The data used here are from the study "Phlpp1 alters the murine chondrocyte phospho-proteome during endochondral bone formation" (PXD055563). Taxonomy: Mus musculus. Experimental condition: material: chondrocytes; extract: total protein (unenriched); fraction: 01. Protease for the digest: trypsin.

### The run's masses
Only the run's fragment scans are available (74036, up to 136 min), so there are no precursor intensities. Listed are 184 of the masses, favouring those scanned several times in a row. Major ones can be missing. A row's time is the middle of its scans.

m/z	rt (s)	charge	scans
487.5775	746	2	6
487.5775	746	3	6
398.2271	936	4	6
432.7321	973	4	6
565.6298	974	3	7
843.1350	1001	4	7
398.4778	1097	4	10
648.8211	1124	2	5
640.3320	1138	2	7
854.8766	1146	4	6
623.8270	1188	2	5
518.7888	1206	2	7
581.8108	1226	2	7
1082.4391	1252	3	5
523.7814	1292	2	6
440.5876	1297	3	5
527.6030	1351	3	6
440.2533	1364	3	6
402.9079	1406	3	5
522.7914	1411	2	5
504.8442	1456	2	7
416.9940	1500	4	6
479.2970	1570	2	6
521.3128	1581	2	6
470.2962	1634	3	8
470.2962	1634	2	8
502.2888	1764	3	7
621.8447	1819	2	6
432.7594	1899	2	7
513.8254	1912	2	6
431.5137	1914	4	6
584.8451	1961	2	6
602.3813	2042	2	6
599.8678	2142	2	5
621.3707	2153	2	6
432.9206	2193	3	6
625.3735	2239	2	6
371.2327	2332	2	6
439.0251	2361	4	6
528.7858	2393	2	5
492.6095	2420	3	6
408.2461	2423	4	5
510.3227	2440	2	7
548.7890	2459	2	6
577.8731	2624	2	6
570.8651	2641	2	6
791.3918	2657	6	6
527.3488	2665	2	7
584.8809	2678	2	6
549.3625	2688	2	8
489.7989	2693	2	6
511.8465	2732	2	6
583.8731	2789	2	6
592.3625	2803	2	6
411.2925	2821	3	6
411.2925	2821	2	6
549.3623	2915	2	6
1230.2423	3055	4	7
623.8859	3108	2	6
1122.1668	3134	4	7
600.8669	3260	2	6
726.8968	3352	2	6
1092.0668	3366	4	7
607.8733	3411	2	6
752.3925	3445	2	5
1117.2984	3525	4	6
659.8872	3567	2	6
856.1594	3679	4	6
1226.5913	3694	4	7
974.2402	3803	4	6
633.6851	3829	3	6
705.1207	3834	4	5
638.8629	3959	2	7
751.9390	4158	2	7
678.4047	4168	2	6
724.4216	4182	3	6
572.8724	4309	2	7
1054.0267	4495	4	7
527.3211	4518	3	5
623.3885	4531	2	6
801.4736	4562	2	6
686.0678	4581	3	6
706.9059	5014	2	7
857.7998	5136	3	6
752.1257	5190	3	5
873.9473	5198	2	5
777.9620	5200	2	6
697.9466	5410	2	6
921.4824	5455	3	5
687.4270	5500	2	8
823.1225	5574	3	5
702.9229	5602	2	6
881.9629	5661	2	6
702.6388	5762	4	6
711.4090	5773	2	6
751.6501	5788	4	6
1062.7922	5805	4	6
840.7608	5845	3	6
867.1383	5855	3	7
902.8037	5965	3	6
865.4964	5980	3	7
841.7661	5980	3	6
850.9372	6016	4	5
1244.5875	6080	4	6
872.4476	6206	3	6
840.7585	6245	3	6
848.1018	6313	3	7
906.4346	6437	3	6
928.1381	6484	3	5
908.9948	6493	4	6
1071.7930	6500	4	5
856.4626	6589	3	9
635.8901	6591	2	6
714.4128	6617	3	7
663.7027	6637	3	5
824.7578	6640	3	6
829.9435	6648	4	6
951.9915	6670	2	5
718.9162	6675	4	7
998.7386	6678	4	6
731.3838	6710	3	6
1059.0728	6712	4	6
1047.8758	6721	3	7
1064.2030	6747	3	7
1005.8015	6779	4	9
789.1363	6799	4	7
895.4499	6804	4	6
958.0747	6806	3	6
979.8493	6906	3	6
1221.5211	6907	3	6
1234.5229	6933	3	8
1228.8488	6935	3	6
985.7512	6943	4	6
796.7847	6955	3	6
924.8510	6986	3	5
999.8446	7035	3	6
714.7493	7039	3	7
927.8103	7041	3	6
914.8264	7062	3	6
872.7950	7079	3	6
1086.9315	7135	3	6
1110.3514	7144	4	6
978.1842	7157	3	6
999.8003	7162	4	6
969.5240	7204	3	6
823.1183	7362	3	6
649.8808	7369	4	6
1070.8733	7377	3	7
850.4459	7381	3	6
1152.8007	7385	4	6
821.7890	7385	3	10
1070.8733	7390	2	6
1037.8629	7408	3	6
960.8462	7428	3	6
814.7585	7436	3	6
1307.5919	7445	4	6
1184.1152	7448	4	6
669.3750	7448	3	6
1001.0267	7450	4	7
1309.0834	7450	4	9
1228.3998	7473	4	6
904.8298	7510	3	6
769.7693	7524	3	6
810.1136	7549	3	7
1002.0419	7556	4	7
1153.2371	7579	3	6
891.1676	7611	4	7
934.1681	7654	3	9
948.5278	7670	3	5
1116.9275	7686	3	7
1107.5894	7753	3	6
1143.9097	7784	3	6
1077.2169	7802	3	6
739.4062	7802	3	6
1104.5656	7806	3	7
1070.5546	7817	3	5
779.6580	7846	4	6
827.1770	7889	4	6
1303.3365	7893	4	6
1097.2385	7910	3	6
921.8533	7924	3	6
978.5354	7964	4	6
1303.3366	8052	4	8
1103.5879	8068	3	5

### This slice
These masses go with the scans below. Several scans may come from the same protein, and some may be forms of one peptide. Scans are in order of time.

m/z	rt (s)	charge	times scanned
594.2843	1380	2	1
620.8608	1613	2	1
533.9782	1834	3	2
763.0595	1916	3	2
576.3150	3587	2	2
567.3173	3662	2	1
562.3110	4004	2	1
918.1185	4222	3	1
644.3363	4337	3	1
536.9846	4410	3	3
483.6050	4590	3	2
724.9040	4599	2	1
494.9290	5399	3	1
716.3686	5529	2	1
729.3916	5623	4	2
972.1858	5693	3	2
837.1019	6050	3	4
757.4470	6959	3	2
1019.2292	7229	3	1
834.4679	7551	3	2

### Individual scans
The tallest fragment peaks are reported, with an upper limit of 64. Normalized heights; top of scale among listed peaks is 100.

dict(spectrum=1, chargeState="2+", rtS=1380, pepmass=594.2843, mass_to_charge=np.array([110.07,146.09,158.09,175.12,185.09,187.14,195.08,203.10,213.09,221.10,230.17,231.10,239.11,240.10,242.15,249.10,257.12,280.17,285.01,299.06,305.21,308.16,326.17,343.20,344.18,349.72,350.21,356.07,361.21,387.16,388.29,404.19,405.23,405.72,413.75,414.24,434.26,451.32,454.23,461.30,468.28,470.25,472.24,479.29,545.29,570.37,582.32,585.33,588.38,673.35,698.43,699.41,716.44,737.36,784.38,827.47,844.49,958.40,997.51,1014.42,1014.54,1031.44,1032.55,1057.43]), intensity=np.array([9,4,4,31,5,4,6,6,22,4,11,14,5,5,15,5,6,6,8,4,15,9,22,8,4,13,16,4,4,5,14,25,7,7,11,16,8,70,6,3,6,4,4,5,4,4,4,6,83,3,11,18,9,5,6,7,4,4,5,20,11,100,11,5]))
Possible peptides:
* (tmtpro)-YNSDNDR (probable, 90%)
From: RNA-binding protein 15 (Rbm15, Q0VBL3)
Fragment assignments: y1 175.12; y3 404.19; b1 468.28; b2 582.32; b4 784.38; y1-NH3 158.09; y3-NH3 387.16; intact tag 305.21

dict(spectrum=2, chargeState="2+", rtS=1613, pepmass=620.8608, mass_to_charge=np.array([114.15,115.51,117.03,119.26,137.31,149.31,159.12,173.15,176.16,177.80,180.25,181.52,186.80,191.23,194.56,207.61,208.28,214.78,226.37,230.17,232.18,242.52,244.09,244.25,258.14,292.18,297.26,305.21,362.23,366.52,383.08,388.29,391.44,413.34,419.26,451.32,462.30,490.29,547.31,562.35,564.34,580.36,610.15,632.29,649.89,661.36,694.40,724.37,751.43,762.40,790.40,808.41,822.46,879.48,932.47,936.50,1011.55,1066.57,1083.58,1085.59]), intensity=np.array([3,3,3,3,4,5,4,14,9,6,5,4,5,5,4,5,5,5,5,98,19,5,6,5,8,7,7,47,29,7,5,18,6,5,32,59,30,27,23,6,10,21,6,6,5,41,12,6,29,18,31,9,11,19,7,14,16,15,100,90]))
Possible peptides:
* (tmtpro)-GGAGNEK(tmtpro) (secure, 99%)
From: Probable ATP-dependent RNA helicase DDX46 (Ddx46, Q569Z5)
Fragment assignments: y1 451.32; y2 580.36; y3 694.40; y4 751.43; y5 822.46; y6 879.48; b1 362.23; b2 419.26; b3 490.29; b4 547.31; b5 661.36; b6 790.40; y2-H2O 562.35; a3 462.30; a6 762.40; intact tag 305.21

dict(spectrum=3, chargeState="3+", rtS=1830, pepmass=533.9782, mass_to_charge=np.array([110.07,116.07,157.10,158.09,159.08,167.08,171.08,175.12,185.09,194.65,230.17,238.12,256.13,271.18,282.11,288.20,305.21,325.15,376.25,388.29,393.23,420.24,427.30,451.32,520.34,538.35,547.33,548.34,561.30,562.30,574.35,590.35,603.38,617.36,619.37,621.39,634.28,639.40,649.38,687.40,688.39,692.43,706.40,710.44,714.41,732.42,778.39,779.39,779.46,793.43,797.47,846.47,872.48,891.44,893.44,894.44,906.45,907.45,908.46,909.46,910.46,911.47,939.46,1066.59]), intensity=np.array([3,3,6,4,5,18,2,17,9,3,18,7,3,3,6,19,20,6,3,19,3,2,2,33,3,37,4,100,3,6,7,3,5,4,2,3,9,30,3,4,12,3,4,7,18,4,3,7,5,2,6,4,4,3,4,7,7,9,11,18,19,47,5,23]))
Possible peptides:
* K(tmtpro)DPSASATSK(tmtpro) (probable, 90%)
* (tmtpro)-KDPSASATSK(tmtpro) (outside chance, 10%)
From: Matrin-3 (Matr3, Q8K310)
Fragment assignments (best match): y1 451.32; y2 538.35; y3 639.40; y4 710.44; y5 797.47; b2 548.34; b4 732.42; y3-H2O 621.39; y4-H2O 692.43; y5-H2O 779.46; b4-H2O 714.41; b5-H2O++ 393.23; b6-H2O 872.48; a2 520.34; PSA-H2O internal 238.12; PSA internal 256.13; intact tag 305.21

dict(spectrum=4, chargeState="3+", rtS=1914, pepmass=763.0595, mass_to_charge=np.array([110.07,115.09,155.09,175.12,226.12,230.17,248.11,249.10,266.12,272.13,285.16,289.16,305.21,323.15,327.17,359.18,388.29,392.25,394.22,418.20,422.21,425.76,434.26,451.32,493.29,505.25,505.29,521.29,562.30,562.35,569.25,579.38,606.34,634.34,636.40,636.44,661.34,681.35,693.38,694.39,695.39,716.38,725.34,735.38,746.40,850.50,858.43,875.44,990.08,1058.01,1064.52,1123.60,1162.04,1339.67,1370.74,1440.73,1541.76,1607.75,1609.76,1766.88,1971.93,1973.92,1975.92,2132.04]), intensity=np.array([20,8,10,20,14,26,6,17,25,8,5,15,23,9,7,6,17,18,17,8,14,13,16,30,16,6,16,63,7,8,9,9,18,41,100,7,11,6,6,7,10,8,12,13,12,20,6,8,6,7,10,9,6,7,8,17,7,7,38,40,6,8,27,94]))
Possible peptides:
* (tmtpro)-SEPQTTSEASDK(tmtpro)ENR (secure, 99%)
From: Crystallin beta-gamma domain containing 1 (Crybg1, A0A0G2JG52)
Fragment assignments: y1 175.12; y2 289.16; y3 418.20; y4 850.50; y4++ 425.76; y7 1123.60; y7++ 562.30; y9 1339.67; y10 1440.73; y11 1541.76; y13 1766.88; b1 392.25; b2 521.29; b4 746.40; y2-NH3 272.13; y9-H2O++ 661.34; y13-NH3++ 875.44; a2 493.29; PQT internal 327.17; intact tag 305.21

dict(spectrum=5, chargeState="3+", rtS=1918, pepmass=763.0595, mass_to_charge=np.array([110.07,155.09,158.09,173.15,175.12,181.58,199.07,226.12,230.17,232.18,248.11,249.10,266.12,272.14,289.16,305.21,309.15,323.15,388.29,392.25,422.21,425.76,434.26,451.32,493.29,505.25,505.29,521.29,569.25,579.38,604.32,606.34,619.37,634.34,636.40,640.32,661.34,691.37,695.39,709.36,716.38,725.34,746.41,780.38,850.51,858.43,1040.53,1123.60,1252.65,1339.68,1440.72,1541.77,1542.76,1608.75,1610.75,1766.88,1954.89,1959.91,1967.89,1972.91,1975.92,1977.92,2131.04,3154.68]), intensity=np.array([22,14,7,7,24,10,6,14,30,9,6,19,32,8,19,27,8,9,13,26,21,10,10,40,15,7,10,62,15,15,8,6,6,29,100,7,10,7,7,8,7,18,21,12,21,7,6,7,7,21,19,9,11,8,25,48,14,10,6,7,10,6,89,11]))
Same precursor as scan 4 and at about the same time. Shared peaks include that scan's y2, y4, y4++, y7, y9, y10, y11 and y13.
Possible peptides:
* (tmtpro)-SEPQTTSEASDK(tmtpro)ENR (secure, 99%)
From: Crystallin beta-gamma domain containing 1 (Crybg1, A0A0G2JG52)
Fragment assignments: y1 175.12; y2 289.16; y4 850.51; y4++ 425.76; y7 1123.60; y8 1252.65; y9 1339.68; y10 1440.72; y11 1541.77; y13 1766.88; b1 392.25; b2 521.29; b4 746.41; y1-NH3 158.09; y2-NH3 272.14; y9-H2O++ 661.34; a2 493.29; intact tag 305.21

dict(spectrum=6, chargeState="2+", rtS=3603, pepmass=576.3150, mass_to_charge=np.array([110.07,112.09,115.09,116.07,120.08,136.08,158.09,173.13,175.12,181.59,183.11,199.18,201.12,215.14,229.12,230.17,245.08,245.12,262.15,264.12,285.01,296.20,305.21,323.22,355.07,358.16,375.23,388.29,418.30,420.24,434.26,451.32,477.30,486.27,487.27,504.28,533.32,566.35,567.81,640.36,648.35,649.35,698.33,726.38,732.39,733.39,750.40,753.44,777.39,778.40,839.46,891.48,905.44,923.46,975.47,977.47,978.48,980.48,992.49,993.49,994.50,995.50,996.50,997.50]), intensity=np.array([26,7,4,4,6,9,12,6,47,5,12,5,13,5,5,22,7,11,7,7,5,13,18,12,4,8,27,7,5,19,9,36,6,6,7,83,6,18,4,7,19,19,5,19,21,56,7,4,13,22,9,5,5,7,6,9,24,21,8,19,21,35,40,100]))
Possible peptides:
* (tmtpro)-DLDELSR (secure, 99%)
From: Matrin-3 (Matr3, Q8K310)
Fragment assignments: y1 175.12; y2 262.15; y3 375.23; y4 504.28; y6 732.39; b1 420.24; b2 533.32; b3 648.35; b4 777.39; y1-NH3 158.09; y2-NH3 245.12; y4-H2O 486.27; LDE internal 358.16; immonium R-NH3 112.09; intact tag 305.21

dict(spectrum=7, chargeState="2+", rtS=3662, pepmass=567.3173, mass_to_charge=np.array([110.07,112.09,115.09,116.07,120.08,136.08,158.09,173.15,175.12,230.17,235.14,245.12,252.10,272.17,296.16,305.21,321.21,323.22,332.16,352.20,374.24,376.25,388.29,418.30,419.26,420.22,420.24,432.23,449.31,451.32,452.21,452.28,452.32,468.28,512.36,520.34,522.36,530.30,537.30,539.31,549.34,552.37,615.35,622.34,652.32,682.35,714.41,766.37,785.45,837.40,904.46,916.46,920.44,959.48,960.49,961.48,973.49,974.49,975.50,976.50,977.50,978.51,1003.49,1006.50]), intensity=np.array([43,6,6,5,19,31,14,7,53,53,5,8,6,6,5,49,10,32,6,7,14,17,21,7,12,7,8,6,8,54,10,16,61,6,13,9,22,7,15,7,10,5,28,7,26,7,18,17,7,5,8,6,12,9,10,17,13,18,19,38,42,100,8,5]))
Possible peptides:
* (tmtpro)-FYVASSR (secure, 98%)
From: Multidrug resistance-associated protein 1 (Abcc1, O35379)
Fragment assignments: y1 175.12; y4 420.22; y6 682.35; b1 452.28; b2 615.35; b3 714.41; b4 785.45; y1-NH3 158.09; y2-NH3 245.12; y3-NH3 332.16; immonium R-NH3 112.09; immonium F 120.08; immonium Y 136.08; intact tag 305.21

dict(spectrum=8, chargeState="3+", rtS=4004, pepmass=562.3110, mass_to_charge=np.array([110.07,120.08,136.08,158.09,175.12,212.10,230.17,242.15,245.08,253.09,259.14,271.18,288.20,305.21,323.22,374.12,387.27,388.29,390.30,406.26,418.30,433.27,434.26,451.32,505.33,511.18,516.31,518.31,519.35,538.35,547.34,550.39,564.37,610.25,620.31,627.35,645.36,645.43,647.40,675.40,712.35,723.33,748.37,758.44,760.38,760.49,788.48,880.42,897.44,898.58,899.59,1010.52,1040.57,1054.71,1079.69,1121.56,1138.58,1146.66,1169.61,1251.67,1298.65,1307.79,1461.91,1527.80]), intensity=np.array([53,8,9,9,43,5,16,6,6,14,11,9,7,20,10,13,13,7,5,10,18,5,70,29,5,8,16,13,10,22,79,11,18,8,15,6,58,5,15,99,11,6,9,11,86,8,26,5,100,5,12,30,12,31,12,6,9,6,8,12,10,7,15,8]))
Possible peptides:
* (tmtpro)-ELQIHDEEVLR (secure, 99%)
From: FERM domain-containing protein 8 (Frmd8, Q3UFK8)
Fragment assignments: y1 175.12; y2 288.20; y3 387.27; y4 516.31; y5 645.36; y6 760.38; y7 897.44; y8 1010.52; y9 1138.58; y10 1251.67; b1 434.26; b2 547.34; b3 675.40; b4 788.48; b6 1040.57; b7 1169.61; b8 1298.65; y1-NH3 158.09; y2-NH3 271.18; y5-H2O 627.35; y7-NH3 880.42; y9-NH3 1121.56; a1 406.26; a2 519.35; a3 647.40; a4 760.49; LQ internal 242.15; DE internal 245.08; HD internal 253.09; DEE internal 374.12; HDEE internal 511.18; immonium H 110.07; intact tag 305.21

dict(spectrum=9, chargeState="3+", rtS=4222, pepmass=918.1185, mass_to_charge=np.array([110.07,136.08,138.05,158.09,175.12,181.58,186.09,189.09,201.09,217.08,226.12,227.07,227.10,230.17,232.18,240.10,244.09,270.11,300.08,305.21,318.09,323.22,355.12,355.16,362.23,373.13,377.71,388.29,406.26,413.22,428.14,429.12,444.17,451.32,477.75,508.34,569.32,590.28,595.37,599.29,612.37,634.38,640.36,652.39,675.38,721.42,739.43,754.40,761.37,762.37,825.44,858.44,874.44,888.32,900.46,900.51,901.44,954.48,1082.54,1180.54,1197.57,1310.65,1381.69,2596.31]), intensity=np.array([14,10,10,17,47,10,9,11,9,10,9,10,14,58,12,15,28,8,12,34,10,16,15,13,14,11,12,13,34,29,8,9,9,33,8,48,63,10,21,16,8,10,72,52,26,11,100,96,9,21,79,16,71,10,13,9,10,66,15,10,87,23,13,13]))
Possible peptides:
* (tmtpro)-TYANAEQDLASEDDSVSGSGK(tmtpro) (secure, 99%)
From: Multidrug resistance-associated protein 1 (Abcc1, O35379)
Fragment assignments: y1 451.32; y2 508.34; y3 595.37; y4 652.39; y5 739.43; b1 406.26; b2 569.32; b3 640.36; b4 754.40; b5 825.44; b6 954.48; b7 1082.54; b8 1197.57; b9 1310.65; b10 1381.69; y4-H2O 634.38; y5-H2O 721.42; b8-NH3 1180.54; a3 612.37; AN-CO internal 158.09; AN internal 186.09; SE-CO internal 189.09; AE internal 201.09; SE internal 217.08; QD internal 244.09; DDS-H2O internal 300.08; DDS internal 318.09; EQD-H2O internal 355.12; EQD internal 373.13; AEQD internal 444.17; immonium Y 136.08; intact tag 305.21

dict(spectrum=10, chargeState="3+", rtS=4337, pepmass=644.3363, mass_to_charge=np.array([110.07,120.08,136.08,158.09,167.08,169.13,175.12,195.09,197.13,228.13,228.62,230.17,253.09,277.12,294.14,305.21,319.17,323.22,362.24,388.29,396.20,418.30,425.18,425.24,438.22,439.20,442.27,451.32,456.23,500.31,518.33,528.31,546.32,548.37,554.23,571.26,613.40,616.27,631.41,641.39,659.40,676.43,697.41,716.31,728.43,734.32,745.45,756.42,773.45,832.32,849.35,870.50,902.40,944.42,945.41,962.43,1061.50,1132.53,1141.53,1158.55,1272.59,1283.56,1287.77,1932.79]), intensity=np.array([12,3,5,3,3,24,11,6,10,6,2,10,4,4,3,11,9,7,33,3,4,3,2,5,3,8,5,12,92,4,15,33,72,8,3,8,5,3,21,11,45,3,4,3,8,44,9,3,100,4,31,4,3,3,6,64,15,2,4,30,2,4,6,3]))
Possible peptides:
* (tmtpro)-GPSLNPVLDYDHGSR (secure, 99%)
From: Matrin-3 (Matr3, Q8K310)
Fragment assignments: y1 175.12; y3 319.17; y4 456.23; y4++ 228.62; y5 571.26; y6 734.32; y7 849.35; y7++ 425.18; y8 962.43; y9 1061.50; y10 1158.55; y11 1272.59; b1 362.24; b3 546.32; b4 659.40; b5 773.45; b6 870.50; y1-NH3 158.09; y4-H2O 438.22; y4-NH3 439.20; y5-NH3 554.23; y6-H2O 716.31; y7-NH3 832.32; y8-H2O 944.42; y8-NH3 945.41; y10-NH3 1141.53; b3-H2O 528.31; b4-H2O 641.39; b5-NH3 756.42; a3 518.33; a4 631.41; a5 745.45; PV-CO internal 169.13; HG internal 195.09; PV internal 197.13; LN internal 228.13; DH internal 253.09; PVLD internal 425.24; immonium H 110.07; immonium Y 136.08; intact tag 305.21

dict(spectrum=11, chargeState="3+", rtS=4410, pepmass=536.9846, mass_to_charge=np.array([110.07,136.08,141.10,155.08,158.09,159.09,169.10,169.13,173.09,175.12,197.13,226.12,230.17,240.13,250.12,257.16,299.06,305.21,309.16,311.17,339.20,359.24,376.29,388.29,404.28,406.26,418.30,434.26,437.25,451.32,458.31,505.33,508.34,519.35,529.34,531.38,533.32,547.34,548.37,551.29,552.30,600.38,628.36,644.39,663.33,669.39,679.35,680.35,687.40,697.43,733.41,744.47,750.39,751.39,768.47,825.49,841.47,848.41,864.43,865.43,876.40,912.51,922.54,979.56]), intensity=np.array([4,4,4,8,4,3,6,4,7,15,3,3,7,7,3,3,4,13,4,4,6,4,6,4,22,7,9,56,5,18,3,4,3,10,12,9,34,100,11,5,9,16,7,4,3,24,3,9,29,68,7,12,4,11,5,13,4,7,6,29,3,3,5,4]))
Possible peptides:
* (tmtpro)-VEPGPGAPAAVLAR (secure, 99%)
From: MAP7 domain-containing protein 1 (Map7d1, A2AJI0)
Fragment assignments: y1 175.12; y3 359.24; y4 458.31; y5 529.34; y6 600.38; y7 697.43; y8 768.47; y9 825.49; y10 922.54; y11 979.56; b1 404.28; b2 533.32; b4 687.40; b6 841.47; b7 912.51; y1-NH3 158.09; b4-H2O 669.39; a1 376.29; a2 505.33; PGA internal 226.12; APA internal 240.13; PGPG internal 309.16; APAA internal 311.17; PAAV internal 339.20; intact tag 305.21
Another precursor seems to contribute: (tmtpro)-ELPVNAQNYVR (3+, m/z 536.30): y3 437.25; b2 547.34; y4 551.29; b3 644.39; y5 679.35; y6 750.39; y7 864.43

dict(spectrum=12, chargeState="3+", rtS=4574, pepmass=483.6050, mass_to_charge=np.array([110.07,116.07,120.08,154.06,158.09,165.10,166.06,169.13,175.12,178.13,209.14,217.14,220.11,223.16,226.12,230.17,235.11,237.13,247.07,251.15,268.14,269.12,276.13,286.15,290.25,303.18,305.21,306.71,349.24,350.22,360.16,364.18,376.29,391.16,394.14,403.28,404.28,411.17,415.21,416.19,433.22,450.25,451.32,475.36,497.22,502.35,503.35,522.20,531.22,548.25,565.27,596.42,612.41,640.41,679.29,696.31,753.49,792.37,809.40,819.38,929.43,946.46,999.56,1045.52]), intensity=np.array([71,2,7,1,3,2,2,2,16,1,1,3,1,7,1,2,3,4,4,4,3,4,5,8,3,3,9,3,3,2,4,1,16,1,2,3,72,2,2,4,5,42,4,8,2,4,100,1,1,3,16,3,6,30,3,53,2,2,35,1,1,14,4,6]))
Possible peptides:
* (tmtpro)-VVHIMDFQR (secure, 99%)
From: Matrin-3 (Matr3, Q8K310)
Fragment assignments: y1 175.12; y2 303.18; y3 450.25; y4 565.27; y5 696.31; y6 809.40; y7 946.46; y8 1045.52; b1 404.28; b2 503.35; b3 640.41; b4 753.49; b6 999.56; y1-NH3 158.09; y2-NH3 286.15; y3-NH3 433.22; y4-NH3 548.25; y5-NH3 679.29; y6-NH3 792.37; y7-NH3 929.43; a1 376.29; a2 475.36; a3 612.41; VH-CO internal 209.14; HI-CO internal 223.16; VH internal 237.13; MD internal 247.07; HI internal 251.15; FQ internal 276.13; VHI internal 350.22; IMD internal 360.16; DFQ internal 391.16; MDF internal 394.14; HIMD internal 497.22; MDFQ internal 522.20; immonium H 110.07; immonium F 120.08; intact tag 305.21

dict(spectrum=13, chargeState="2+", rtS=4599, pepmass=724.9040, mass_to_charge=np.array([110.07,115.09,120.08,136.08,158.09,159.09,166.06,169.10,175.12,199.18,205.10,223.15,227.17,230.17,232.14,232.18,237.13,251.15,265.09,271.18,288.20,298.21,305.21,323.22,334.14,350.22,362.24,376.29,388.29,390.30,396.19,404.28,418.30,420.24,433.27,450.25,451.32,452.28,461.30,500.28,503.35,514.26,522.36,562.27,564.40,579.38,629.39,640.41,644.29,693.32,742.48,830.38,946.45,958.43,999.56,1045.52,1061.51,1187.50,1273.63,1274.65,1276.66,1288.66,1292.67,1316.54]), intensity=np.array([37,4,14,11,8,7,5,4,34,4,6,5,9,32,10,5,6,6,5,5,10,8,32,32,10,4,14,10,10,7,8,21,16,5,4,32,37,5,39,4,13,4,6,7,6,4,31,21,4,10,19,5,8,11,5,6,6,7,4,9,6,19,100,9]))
The same neutral mass as scan 12, at another charge and at about the same time. Shared peaks include scan 12's b1, b2, b3, b6, y1, y3, y7 and y8.
Possible peptides:
* (tmtpro)-VVHIMDFQR (secure, 98%)
From: Matrin-3 (Matr3, Q8K310)
Fragment assignments: y1 175.12; y3 450.25; y7 946.45; y8 1045.52; b1 404.28; b2 503.35; b3 640.41; b6 999.56; b6++ 500.28; y1-NH3 158.09; y8-H2O++ 514.26; a1 376.29; VHI internal 350.22; immonium H 110.07; immonium F 120.08; intact tag 305.21

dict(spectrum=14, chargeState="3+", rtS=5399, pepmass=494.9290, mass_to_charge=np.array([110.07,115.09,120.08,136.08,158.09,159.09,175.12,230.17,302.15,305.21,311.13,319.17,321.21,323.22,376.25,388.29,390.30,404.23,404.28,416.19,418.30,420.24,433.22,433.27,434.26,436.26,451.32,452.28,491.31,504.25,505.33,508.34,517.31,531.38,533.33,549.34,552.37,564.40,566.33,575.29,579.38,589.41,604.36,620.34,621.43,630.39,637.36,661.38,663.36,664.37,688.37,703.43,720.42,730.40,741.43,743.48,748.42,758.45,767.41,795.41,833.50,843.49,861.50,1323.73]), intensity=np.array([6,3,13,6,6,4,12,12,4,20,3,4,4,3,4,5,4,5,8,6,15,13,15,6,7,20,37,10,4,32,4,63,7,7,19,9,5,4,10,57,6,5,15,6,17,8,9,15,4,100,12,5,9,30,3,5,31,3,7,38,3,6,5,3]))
Possible peptides:
* (tmtpro)-MIDMLAANSGR (secure, 99%)
From: Probable ATP-dependent RNA helicase DDX46 (Ddx46, Q569Z5)
Fragment assignments: y1 175.12; y3 319.17; y4 433.22; y5 504.25; y6 575.29; y7 688.37; b1 436.26; b2 549.34; b3 664.37; b4 795.41; y1-NH3 158.09; y3-NH3 302.15; y4-NH3 416.19; a4 767.41; intact tag 305.21

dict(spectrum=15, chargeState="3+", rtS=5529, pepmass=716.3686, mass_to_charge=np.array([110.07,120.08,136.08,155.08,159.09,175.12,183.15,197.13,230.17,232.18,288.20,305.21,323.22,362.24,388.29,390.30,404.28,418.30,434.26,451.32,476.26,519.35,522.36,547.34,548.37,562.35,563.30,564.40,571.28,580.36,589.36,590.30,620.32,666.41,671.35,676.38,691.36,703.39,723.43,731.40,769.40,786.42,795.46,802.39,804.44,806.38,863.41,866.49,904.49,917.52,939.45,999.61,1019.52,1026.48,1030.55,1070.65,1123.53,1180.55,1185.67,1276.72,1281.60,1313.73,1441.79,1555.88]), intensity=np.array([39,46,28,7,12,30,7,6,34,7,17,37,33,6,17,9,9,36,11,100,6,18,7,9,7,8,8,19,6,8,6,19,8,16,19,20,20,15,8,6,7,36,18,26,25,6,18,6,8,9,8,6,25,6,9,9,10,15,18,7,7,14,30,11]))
Possible peptides:
* (tmtpro)-LTFEATGPSHMSFYVR (secure, 99%)
From: Endoplasmic reticulum metallopeptidase 1 (Ermp1, Q3UVK0)
Fragment assignments: y1 175.12; y5 671.35; y6 802.39; y7 939.45; y8 1026.48; y9 1123.53; y10 1180.55; y11 1281.60; b1 418.30; b2 519.35; b3 666.41; b4 795.46; b5 866.49; a1 390.30; immonium H 110.07; immonium F 120.08; immonium Y 136.08; intact tag 305.21

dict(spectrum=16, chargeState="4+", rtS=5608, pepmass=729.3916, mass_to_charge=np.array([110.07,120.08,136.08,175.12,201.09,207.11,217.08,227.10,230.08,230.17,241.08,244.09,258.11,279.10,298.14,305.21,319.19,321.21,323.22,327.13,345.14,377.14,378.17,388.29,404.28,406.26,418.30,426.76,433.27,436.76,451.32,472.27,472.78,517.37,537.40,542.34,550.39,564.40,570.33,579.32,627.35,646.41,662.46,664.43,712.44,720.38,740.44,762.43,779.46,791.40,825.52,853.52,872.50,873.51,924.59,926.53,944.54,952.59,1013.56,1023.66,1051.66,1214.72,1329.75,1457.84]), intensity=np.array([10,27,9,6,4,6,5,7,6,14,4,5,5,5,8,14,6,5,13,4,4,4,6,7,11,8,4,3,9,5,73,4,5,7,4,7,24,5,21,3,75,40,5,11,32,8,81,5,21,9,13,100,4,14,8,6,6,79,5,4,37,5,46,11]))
Possible peptides:
* (tmtpro)-GAHGIIVVYDVTDQESFN(deam)NVK(tmtpro) (probable, 90%)
* (tmtpro)-GAHGIIVVYDVTDQESFNN(deam)VK(tmtpro) (outside chance, 5%)
From: Ras-related protein Rab-1A (Rab1a, P62821)
Fragment assignments (best match): y1 451.32; y2 550.39; y3 664.43; y4 779.46; y5 926.53; y6 1013.56; b2 433.27; b3 570.33; b4 627.35; b5 740.44; b6 853.52; b7 952.59; b8 1051.66; b9 1214.72; b10 1329.75; y4-NH3 762.43; a3 542.34; a5 712.44; a6 825.52; a7 924.59; a8 1023.66; TD internal 217.08; N(deam)N internal 230.08; DQ internal 244.09; QE internal 258.11; YD internal 279.10; TDQ-H2O internal 327.13; TDQ internal 345.14; FN(deam)N internal 377.14; VYD internal 378.17; immonium H 110.07; immonium F 120.08; immonium Y 136.08; intact tag 305.21

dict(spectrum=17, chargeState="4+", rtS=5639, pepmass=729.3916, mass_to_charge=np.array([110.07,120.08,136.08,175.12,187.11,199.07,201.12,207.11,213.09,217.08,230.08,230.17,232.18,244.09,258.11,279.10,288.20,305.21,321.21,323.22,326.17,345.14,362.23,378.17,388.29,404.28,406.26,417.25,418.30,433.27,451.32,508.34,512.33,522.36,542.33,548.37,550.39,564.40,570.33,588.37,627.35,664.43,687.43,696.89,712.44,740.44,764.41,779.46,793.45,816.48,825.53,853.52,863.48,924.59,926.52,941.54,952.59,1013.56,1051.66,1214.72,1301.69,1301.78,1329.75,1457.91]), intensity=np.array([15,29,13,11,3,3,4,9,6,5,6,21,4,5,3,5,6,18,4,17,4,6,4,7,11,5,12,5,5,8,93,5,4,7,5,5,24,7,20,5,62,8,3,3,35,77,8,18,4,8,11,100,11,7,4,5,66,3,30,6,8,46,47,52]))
Same precursor as scan 16. The peaks in common include that scan's b9, b10, y1, y2, y3, y4, y5 and y6.
Possible peptides:
* (tmtpro)-GAHGIIVVYDVTDQESFN(deam)NVK(tmtpro) (probable, 95%)
From: Ras-related protein Rab-1A (Rab1a, P62821)
Fragment assignments: y1 451.32; y2 550.39; y3 664.43; y4 779.46; y5 926.52; y6 1013.56; b1 362.23; b2 433.27; b3 570.33; b4 627.35; b5 740.44; b6 853.52; b7 952.59; b8 1051.66; b9 1214.72; b10 1329.75; a3 542.33; a5 712.44; a6 825.53; a7 924.59; TD-H2O internal 199.07; VT internal 201.12; TD internal 217.08; N(deam)N internal 230.08; DQ internal 244.09; QE internal 258.11; YD internal 279.10; TDQ internal 345.14; VYD internal 378.17; immonium H 110.07; immonium F 120.08; immonium Y 136.08; intact tag 305.21

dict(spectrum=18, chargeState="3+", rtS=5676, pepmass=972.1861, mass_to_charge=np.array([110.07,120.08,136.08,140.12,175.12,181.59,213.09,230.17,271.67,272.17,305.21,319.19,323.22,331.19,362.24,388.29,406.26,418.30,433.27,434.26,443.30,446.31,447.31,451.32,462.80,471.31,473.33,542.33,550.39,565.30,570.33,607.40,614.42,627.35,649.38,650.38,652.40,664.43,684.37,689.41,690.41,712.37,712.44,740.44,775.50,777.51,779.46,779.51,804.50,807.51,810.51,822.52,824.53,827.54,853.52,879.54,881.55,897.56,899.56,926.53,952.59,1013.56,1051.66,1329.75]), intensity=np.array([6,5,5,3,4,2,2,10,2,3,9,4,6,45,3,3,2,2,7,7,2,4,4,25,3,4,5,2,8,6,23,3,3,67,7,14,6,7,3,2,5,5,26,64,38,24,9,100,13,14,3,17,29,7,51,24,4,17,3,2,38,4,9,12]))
Same neutral mass as scan 16, at another charge. Recurring here: that scan's b8, b10, y1, y2, y3, y4, y5 and y6.
Possible peptides:
* (tmtpro)-GAHGIIVVYDVTDQESFN(deam)NVK(tmtpro) (probable, 95%)
From: Ras-related protein Rab-1A (Rab1a, P62821)
Fragment assignments: y1 451.32; y2 550.39; y3 664.43; y4 779.46; y5 926.53; y6 1013.56; b1 362.24; b2 433.27; b3 570.33; b4 627.35; b5 740.44; b6 853.52; b7 952.59; b8 1051.66; b10 1329.75; a3 542.33; a5 712.44; immonium H 110.07; immonium F 120.08; immonium Y 136.08; intact tag 305.21

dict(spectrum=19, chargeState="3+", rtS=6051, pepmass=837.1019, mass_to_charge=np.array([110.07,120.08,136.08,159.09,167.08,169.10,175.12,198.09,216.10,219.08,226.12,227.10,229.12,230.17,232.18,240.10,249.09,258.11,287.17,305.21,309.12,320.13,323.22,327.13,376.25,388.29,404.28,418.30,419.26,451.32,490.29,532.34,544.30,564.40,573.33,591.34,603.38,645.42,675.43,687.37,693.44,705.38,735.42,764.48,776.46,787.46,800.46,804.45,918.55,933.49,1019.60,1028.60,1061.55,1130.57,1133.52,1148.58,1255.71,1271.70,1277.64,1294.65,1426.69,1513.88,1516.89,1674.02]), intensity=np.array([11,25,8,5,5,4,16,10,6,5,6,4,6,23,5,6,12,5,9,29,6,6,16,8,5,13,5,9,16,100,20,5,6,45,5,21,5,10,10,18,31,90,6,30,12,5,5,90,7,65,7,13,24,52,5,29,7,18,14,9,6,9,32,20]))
Possible peptides:
* (tmtpro)-NATNVEQSFMTM(ox)AAEIK(tmtpro) (probable, 90%)
* (tmtpro)-NATNVEQSFM(ox)TMAAEIK(tmtpro) (outside chance, 5%)
From: Ras-related protein Rab-1A (Rab1a, P62821)
Fragment assignments (best match): y1 451.32; y2 564.40; y3 693.44; y4 764.48; b1 419.26; b2 490.29; b3 591.34; b4 705.38; b5 804.45; b6 933.49; b7 1061.55; b8 1148.58; b10 1426.69; y3-H2O 675.43; y6-CH4SO 918.55; y7-CH4SO 1019.60; b3-H2O 573.33; b4-H2O 687.37; b8-H2O 1130.57; b9-H2O 1277.64; a5 776.46; TN-H2O internal 198.09; TN internal 216.10; M(ox)A internal 219.08; VE internal 229.12; EQ-H2O internal 240.10; TM(ox) internal 249.09; EQ internal 258.11; TM(ox)A internal 320.13; immonium F 120.08; intact tag 305.21

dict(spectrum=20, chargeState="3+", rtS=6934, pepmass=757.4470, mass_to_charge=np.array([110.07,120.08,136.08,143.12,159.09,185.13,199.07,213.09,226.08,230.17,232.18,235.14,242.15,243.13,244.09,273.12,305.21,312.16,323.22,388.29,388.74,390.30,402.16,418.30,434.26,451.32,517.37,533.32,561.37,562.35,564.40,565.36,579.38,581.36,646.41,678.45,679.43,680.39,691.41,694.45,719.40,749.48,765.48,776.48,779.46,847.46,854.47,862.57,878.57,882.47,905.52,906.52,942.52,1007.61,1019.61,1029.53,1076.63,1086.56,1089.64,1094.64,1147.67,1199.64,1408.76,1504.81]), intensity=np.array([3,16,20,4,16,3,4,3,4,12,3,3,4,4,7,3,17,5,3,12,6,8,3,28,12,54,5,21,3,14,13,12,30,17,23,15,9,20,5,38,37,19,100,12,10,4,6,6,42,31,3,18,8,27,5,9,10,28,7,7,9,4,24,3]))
Possible peptides:
* (tmtpro)-IYLAIESANELAVQK(tmtpro) (secure, 99%)
From: Probable ATP-dependent RNA helicase DDX46 (Ddx46, Q569Z5)
Fragment assignments: y1 451.32; y2 579.38; y3 678.45; y4 749.48; y5 862.57; b1 418.30; b2 581.36; b3 694.45; b4 765.48; b5 878.57; b6 1007.61; b7 1094.64; b10 1408.76; y2-H2O 561.37; y2-NH3 562.35; b7-H2O 1076.63; b8-H2O 1147.67; b11-NH3 1504.81; a1 390.30; LA internal 185.13; NE-H2O internal 226.08; IE internal 243.13; NE internal 244.09; SAN internal 273.12; ESAN internal 402.16; immonium Y 136.08; intact tag 305.21
Another precursor seems to contribute: (tmtpro)-EVWYFGLQYVDNK(tmtpro) (3+, m/z 757.08): b2 533.32; y2 565.36; y3 680.39; b3 719.40; y4 779.46; b4 882.47; y5 942.52; b5 1029.53; b6 1086.56; b7 1199.64

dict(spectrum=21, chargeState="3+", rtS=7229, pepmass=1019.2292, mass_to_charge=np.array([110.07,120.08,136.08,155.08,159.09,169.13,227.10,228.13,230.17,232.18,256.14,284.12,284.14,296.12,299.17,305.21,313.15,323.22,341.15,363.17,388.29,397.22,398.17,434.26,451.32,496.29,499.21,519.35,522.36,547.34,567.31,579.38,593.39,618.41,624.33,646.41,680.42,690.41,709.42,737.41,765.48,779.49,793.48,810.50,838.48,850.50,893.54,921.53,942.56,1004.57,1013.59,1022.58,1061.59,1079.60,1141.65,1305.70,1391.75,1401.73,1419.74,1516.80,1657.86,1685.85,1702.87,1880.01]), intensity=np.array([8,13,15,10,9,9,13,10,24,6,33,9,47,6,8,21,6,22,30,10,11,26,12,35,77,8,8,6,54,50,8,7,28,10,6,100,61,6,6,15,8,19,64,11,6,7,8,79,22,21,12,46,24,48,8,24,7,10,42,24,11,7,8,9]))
Possible peptides:
* (tmtpro)-ELVFQTGPENPWLVQAYVSAAK(tmtpro) (secure, 99%)
From: Endoplasmic reticulum metallopeptidase 1 (Ermp1, Q3UVK0)
Fragment assignments: y1 451.32; y2 522.36; y3 593.39; y4 680.42; y5 779.49; y6 942.56; y7 1013.59; y8 1141.65; y14 1880.01; b1 434.26; b2 547.34; b3 646.41; b4 793.48; b5 921.53; b6 1022.58; b7 1079.60; b9 1305.70; b10 1419.74; b11 1516.80; b12 1702.87; b6-H2O 1004.57; b7-H2O 1061.59; b10-H2O 1401.73; b12-NH3 1685.85; a2 519.35; a3 618.41; a4 765.48; a5 893.54; a10 1391.75; GP internal 155.08; PE internal 227.10; VQ internal 228.13; PW-CO internal 256.14; GPE internal 284.12; PW internal 284.14; VQA internal 299.17; PEN internal 341.15; QAY internal 363.17; PWL internal 397.22; GPEN internal 398.17; PWLV internal 496.29; immonium F 120.08; immonium Y 136.08; immonium W 159.09; intact tag 305.21

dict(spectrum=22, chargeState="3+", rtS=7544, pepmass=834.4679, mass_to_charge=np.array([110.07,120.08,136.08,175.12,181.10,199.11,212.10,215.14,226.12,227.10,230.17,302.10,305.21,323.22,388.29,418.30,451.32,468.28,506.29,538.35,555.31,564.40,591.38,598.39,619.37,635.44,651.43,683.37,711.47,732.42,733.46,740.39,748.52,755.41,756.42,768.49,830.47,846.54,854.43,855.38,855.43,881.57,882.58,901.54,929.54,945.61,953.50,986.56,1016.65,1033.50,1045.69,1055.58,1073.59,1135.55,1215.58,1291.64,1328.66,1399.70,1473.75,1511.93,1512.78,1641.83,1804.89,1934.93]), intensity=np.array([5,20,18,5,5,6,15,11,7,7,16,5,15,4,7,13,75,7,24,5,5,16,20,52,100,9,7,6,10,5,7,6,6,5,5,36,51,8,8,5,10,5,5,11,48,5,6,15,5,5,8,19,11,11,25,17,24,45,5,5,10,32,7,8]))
Possible peptides:
* (tmtpro)-SNLPNVGSVDADFLGLFK(tmtpro) (secure, 99%)
From: Crystallin beta-gamma domain containing 1 (Crybg1, A0A0G2JG52)
Fragment assignments: y1 451.32; y2 598.39; y3 711.47; y4 768.49; y5 881.57; y17++ 1055.58; b2 506.29; b3 619.37; b5 830.47; b6 929.54; b7 986.56; b8 1073.59; b12 1473.75; a3 591.38; a6 901.54; PN internal 212.10; DAD internal 302.10; immonium F 120.08; intact tag 305.21; y5 isotope 882.58

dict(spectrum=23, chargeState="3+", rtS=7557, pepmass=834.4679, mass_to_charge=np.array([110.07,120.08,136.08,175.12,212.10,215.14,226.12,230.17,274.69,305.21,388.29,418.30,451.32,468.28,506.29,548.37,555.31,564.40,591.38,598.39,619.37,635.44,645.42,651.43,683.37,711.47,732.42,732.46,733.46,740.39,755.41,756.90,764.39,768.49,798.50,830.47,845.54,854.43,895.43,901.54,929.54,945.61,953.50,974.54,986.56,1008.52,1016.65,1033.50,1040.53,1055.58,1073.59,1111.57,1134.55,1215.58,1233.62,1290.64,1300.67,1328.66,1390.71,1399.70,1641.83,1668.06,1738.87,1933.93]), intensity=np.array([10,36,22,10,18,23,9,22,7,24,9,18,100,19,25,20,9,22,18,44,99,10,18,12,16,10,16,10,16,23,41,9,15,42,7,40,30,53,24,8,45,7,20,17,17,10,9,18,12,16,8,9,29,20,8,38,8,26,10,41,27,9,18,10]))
Same precursor as scan 22 and at about the same time. Recurring here: that scan's b6, b7, b8, y1, y2, y3, y4 and y17++.
Possible peptides:
* (tmtpro)-SNLPNVGSVDADFLGLFK(tmtpro) (secure, 99%)
From: Crystallin beta-gamma domain containing 1 (Crybg1, A0A0G2JG52)
Fragment assignments: y1 451.32; y2 598.39; y3 711.47; y4 768.49; y17++ 1055.58; b2 506.29; b3 619.37; b5 830.47; b6 929.54; b7 986.56; b8 1073.59; a3 591.38; a6 901.54; immonium F 120.08; intact tag 305.21

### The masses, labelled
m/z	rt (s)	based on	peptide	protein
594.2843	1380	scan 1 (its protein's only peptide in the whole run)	(tmtpro)-YNSDNDR	Rbm15 (rests on one peptide)
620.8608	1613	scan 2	(tmtpro)-GGAGNEK(tmtpro)	Ddx46
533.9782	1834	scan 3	K(tmtpro)DPSASATSK(tmtpro) (site uncertain)	Matr3
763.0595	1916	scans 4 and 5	(tmtpro)-SEPQTTSEASDK(tmtpro)ENR	Crybg1
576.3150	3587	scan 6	(tmtpro)-DLDELSR	Matr3
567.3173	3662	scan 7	(tmtpro)-FYVASSR	Abcc1
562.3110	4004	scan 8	(tmtpro)-ELQIHDEEVLR	Frmd8
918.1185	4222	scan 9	(tmtpro)-TYANAEQDLASEDDSVSGSGK(tmtpro)	Abcc1
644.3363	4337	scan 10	(tmtpro)-GPSLNPVLDYDHGSR	Matr3
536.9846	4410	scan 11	(tmtpro)-VEPGPGAPAAVLAR	Map7d1
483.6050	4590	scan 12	(tmtpro)-VVHIMDFQR	Matr3
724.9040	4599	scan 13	(tmtpro)-VVHIMDFQR	Matr3
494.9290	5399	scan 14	(tmtpro)-MIDMLAANSGR	Ddx46
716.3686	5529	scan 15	(tmtpro)-LTFEATGPSHMSFYVR	Ermp1
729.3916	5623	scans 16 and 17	(tmtpro)-GAHGIIVVYDVTDQESFN(deam)NVK(tmtpro)	Rab1a
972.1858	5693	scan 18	(tmtpro)-GAHGIIVVYDVTDQESFN(deam)NVK(tmtpro)	Rab1a
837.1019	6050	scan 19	(tmtpro)-NATNVEQSFMTM(ox)AAEIK(tmtpro) (site uncertain)	Rab1a
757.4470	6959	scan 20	(tmtpro)-IYLAIESANELAVQK(tmtpro)	Ddx46
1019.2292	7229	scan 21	(tmtpro)-ELVFQTGPENPWLVQAYVSAAK(tmtpro)	Ermp1
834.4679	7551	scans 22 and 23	(tmtpro)-SNLPNVGSVDADFLGLFK(tmtpro)	Crybg1

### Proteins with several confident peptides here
- Scans 2, 14 and 20: 3 peptides of Probable ATP-dependent RNA helicase DDX46 (Ddx46, Q569Z5). These scans cover residues 249-255, 506-516 and 987-1001 of its 1032 residues.
- Scans 3, 6, 10, 12 and 13: 4 peptides of Matrin-3 (Matr3, Q8K310). These scans cover residues 121-127, 193-207, 399-407 and 701-710 of its 846 residues.
- Scans 4, 5, 22 and 23: 2 peptides of Crystallin beta-gamma domain containing 1 (Crybg1, A0A0G2JG52). These scans cover residues 1157-1171 and 1317-1334 of its 2065 residues.
- Scans 7 and 9: 2 peptides of Multidrug resistance-associated protein 1 (Abcc1, O35379). These scans cover residues 868-888 and 1129-1135 of its 1528 residues.
- Scans 15 and 21: 2 peptides of Endoplasmic reticulum metallopeptidase 1 (Ermp1, Q3UVK0). These scans cover residues 280-301 and 784-799 of its 898 residues.
- Scans 16, 17, 18 and 19: 2 peptides of Ras-related protein Rab-1A (Rab1a, P62821). These scans cover residues 83-103 and 157-173 of its 205 residues.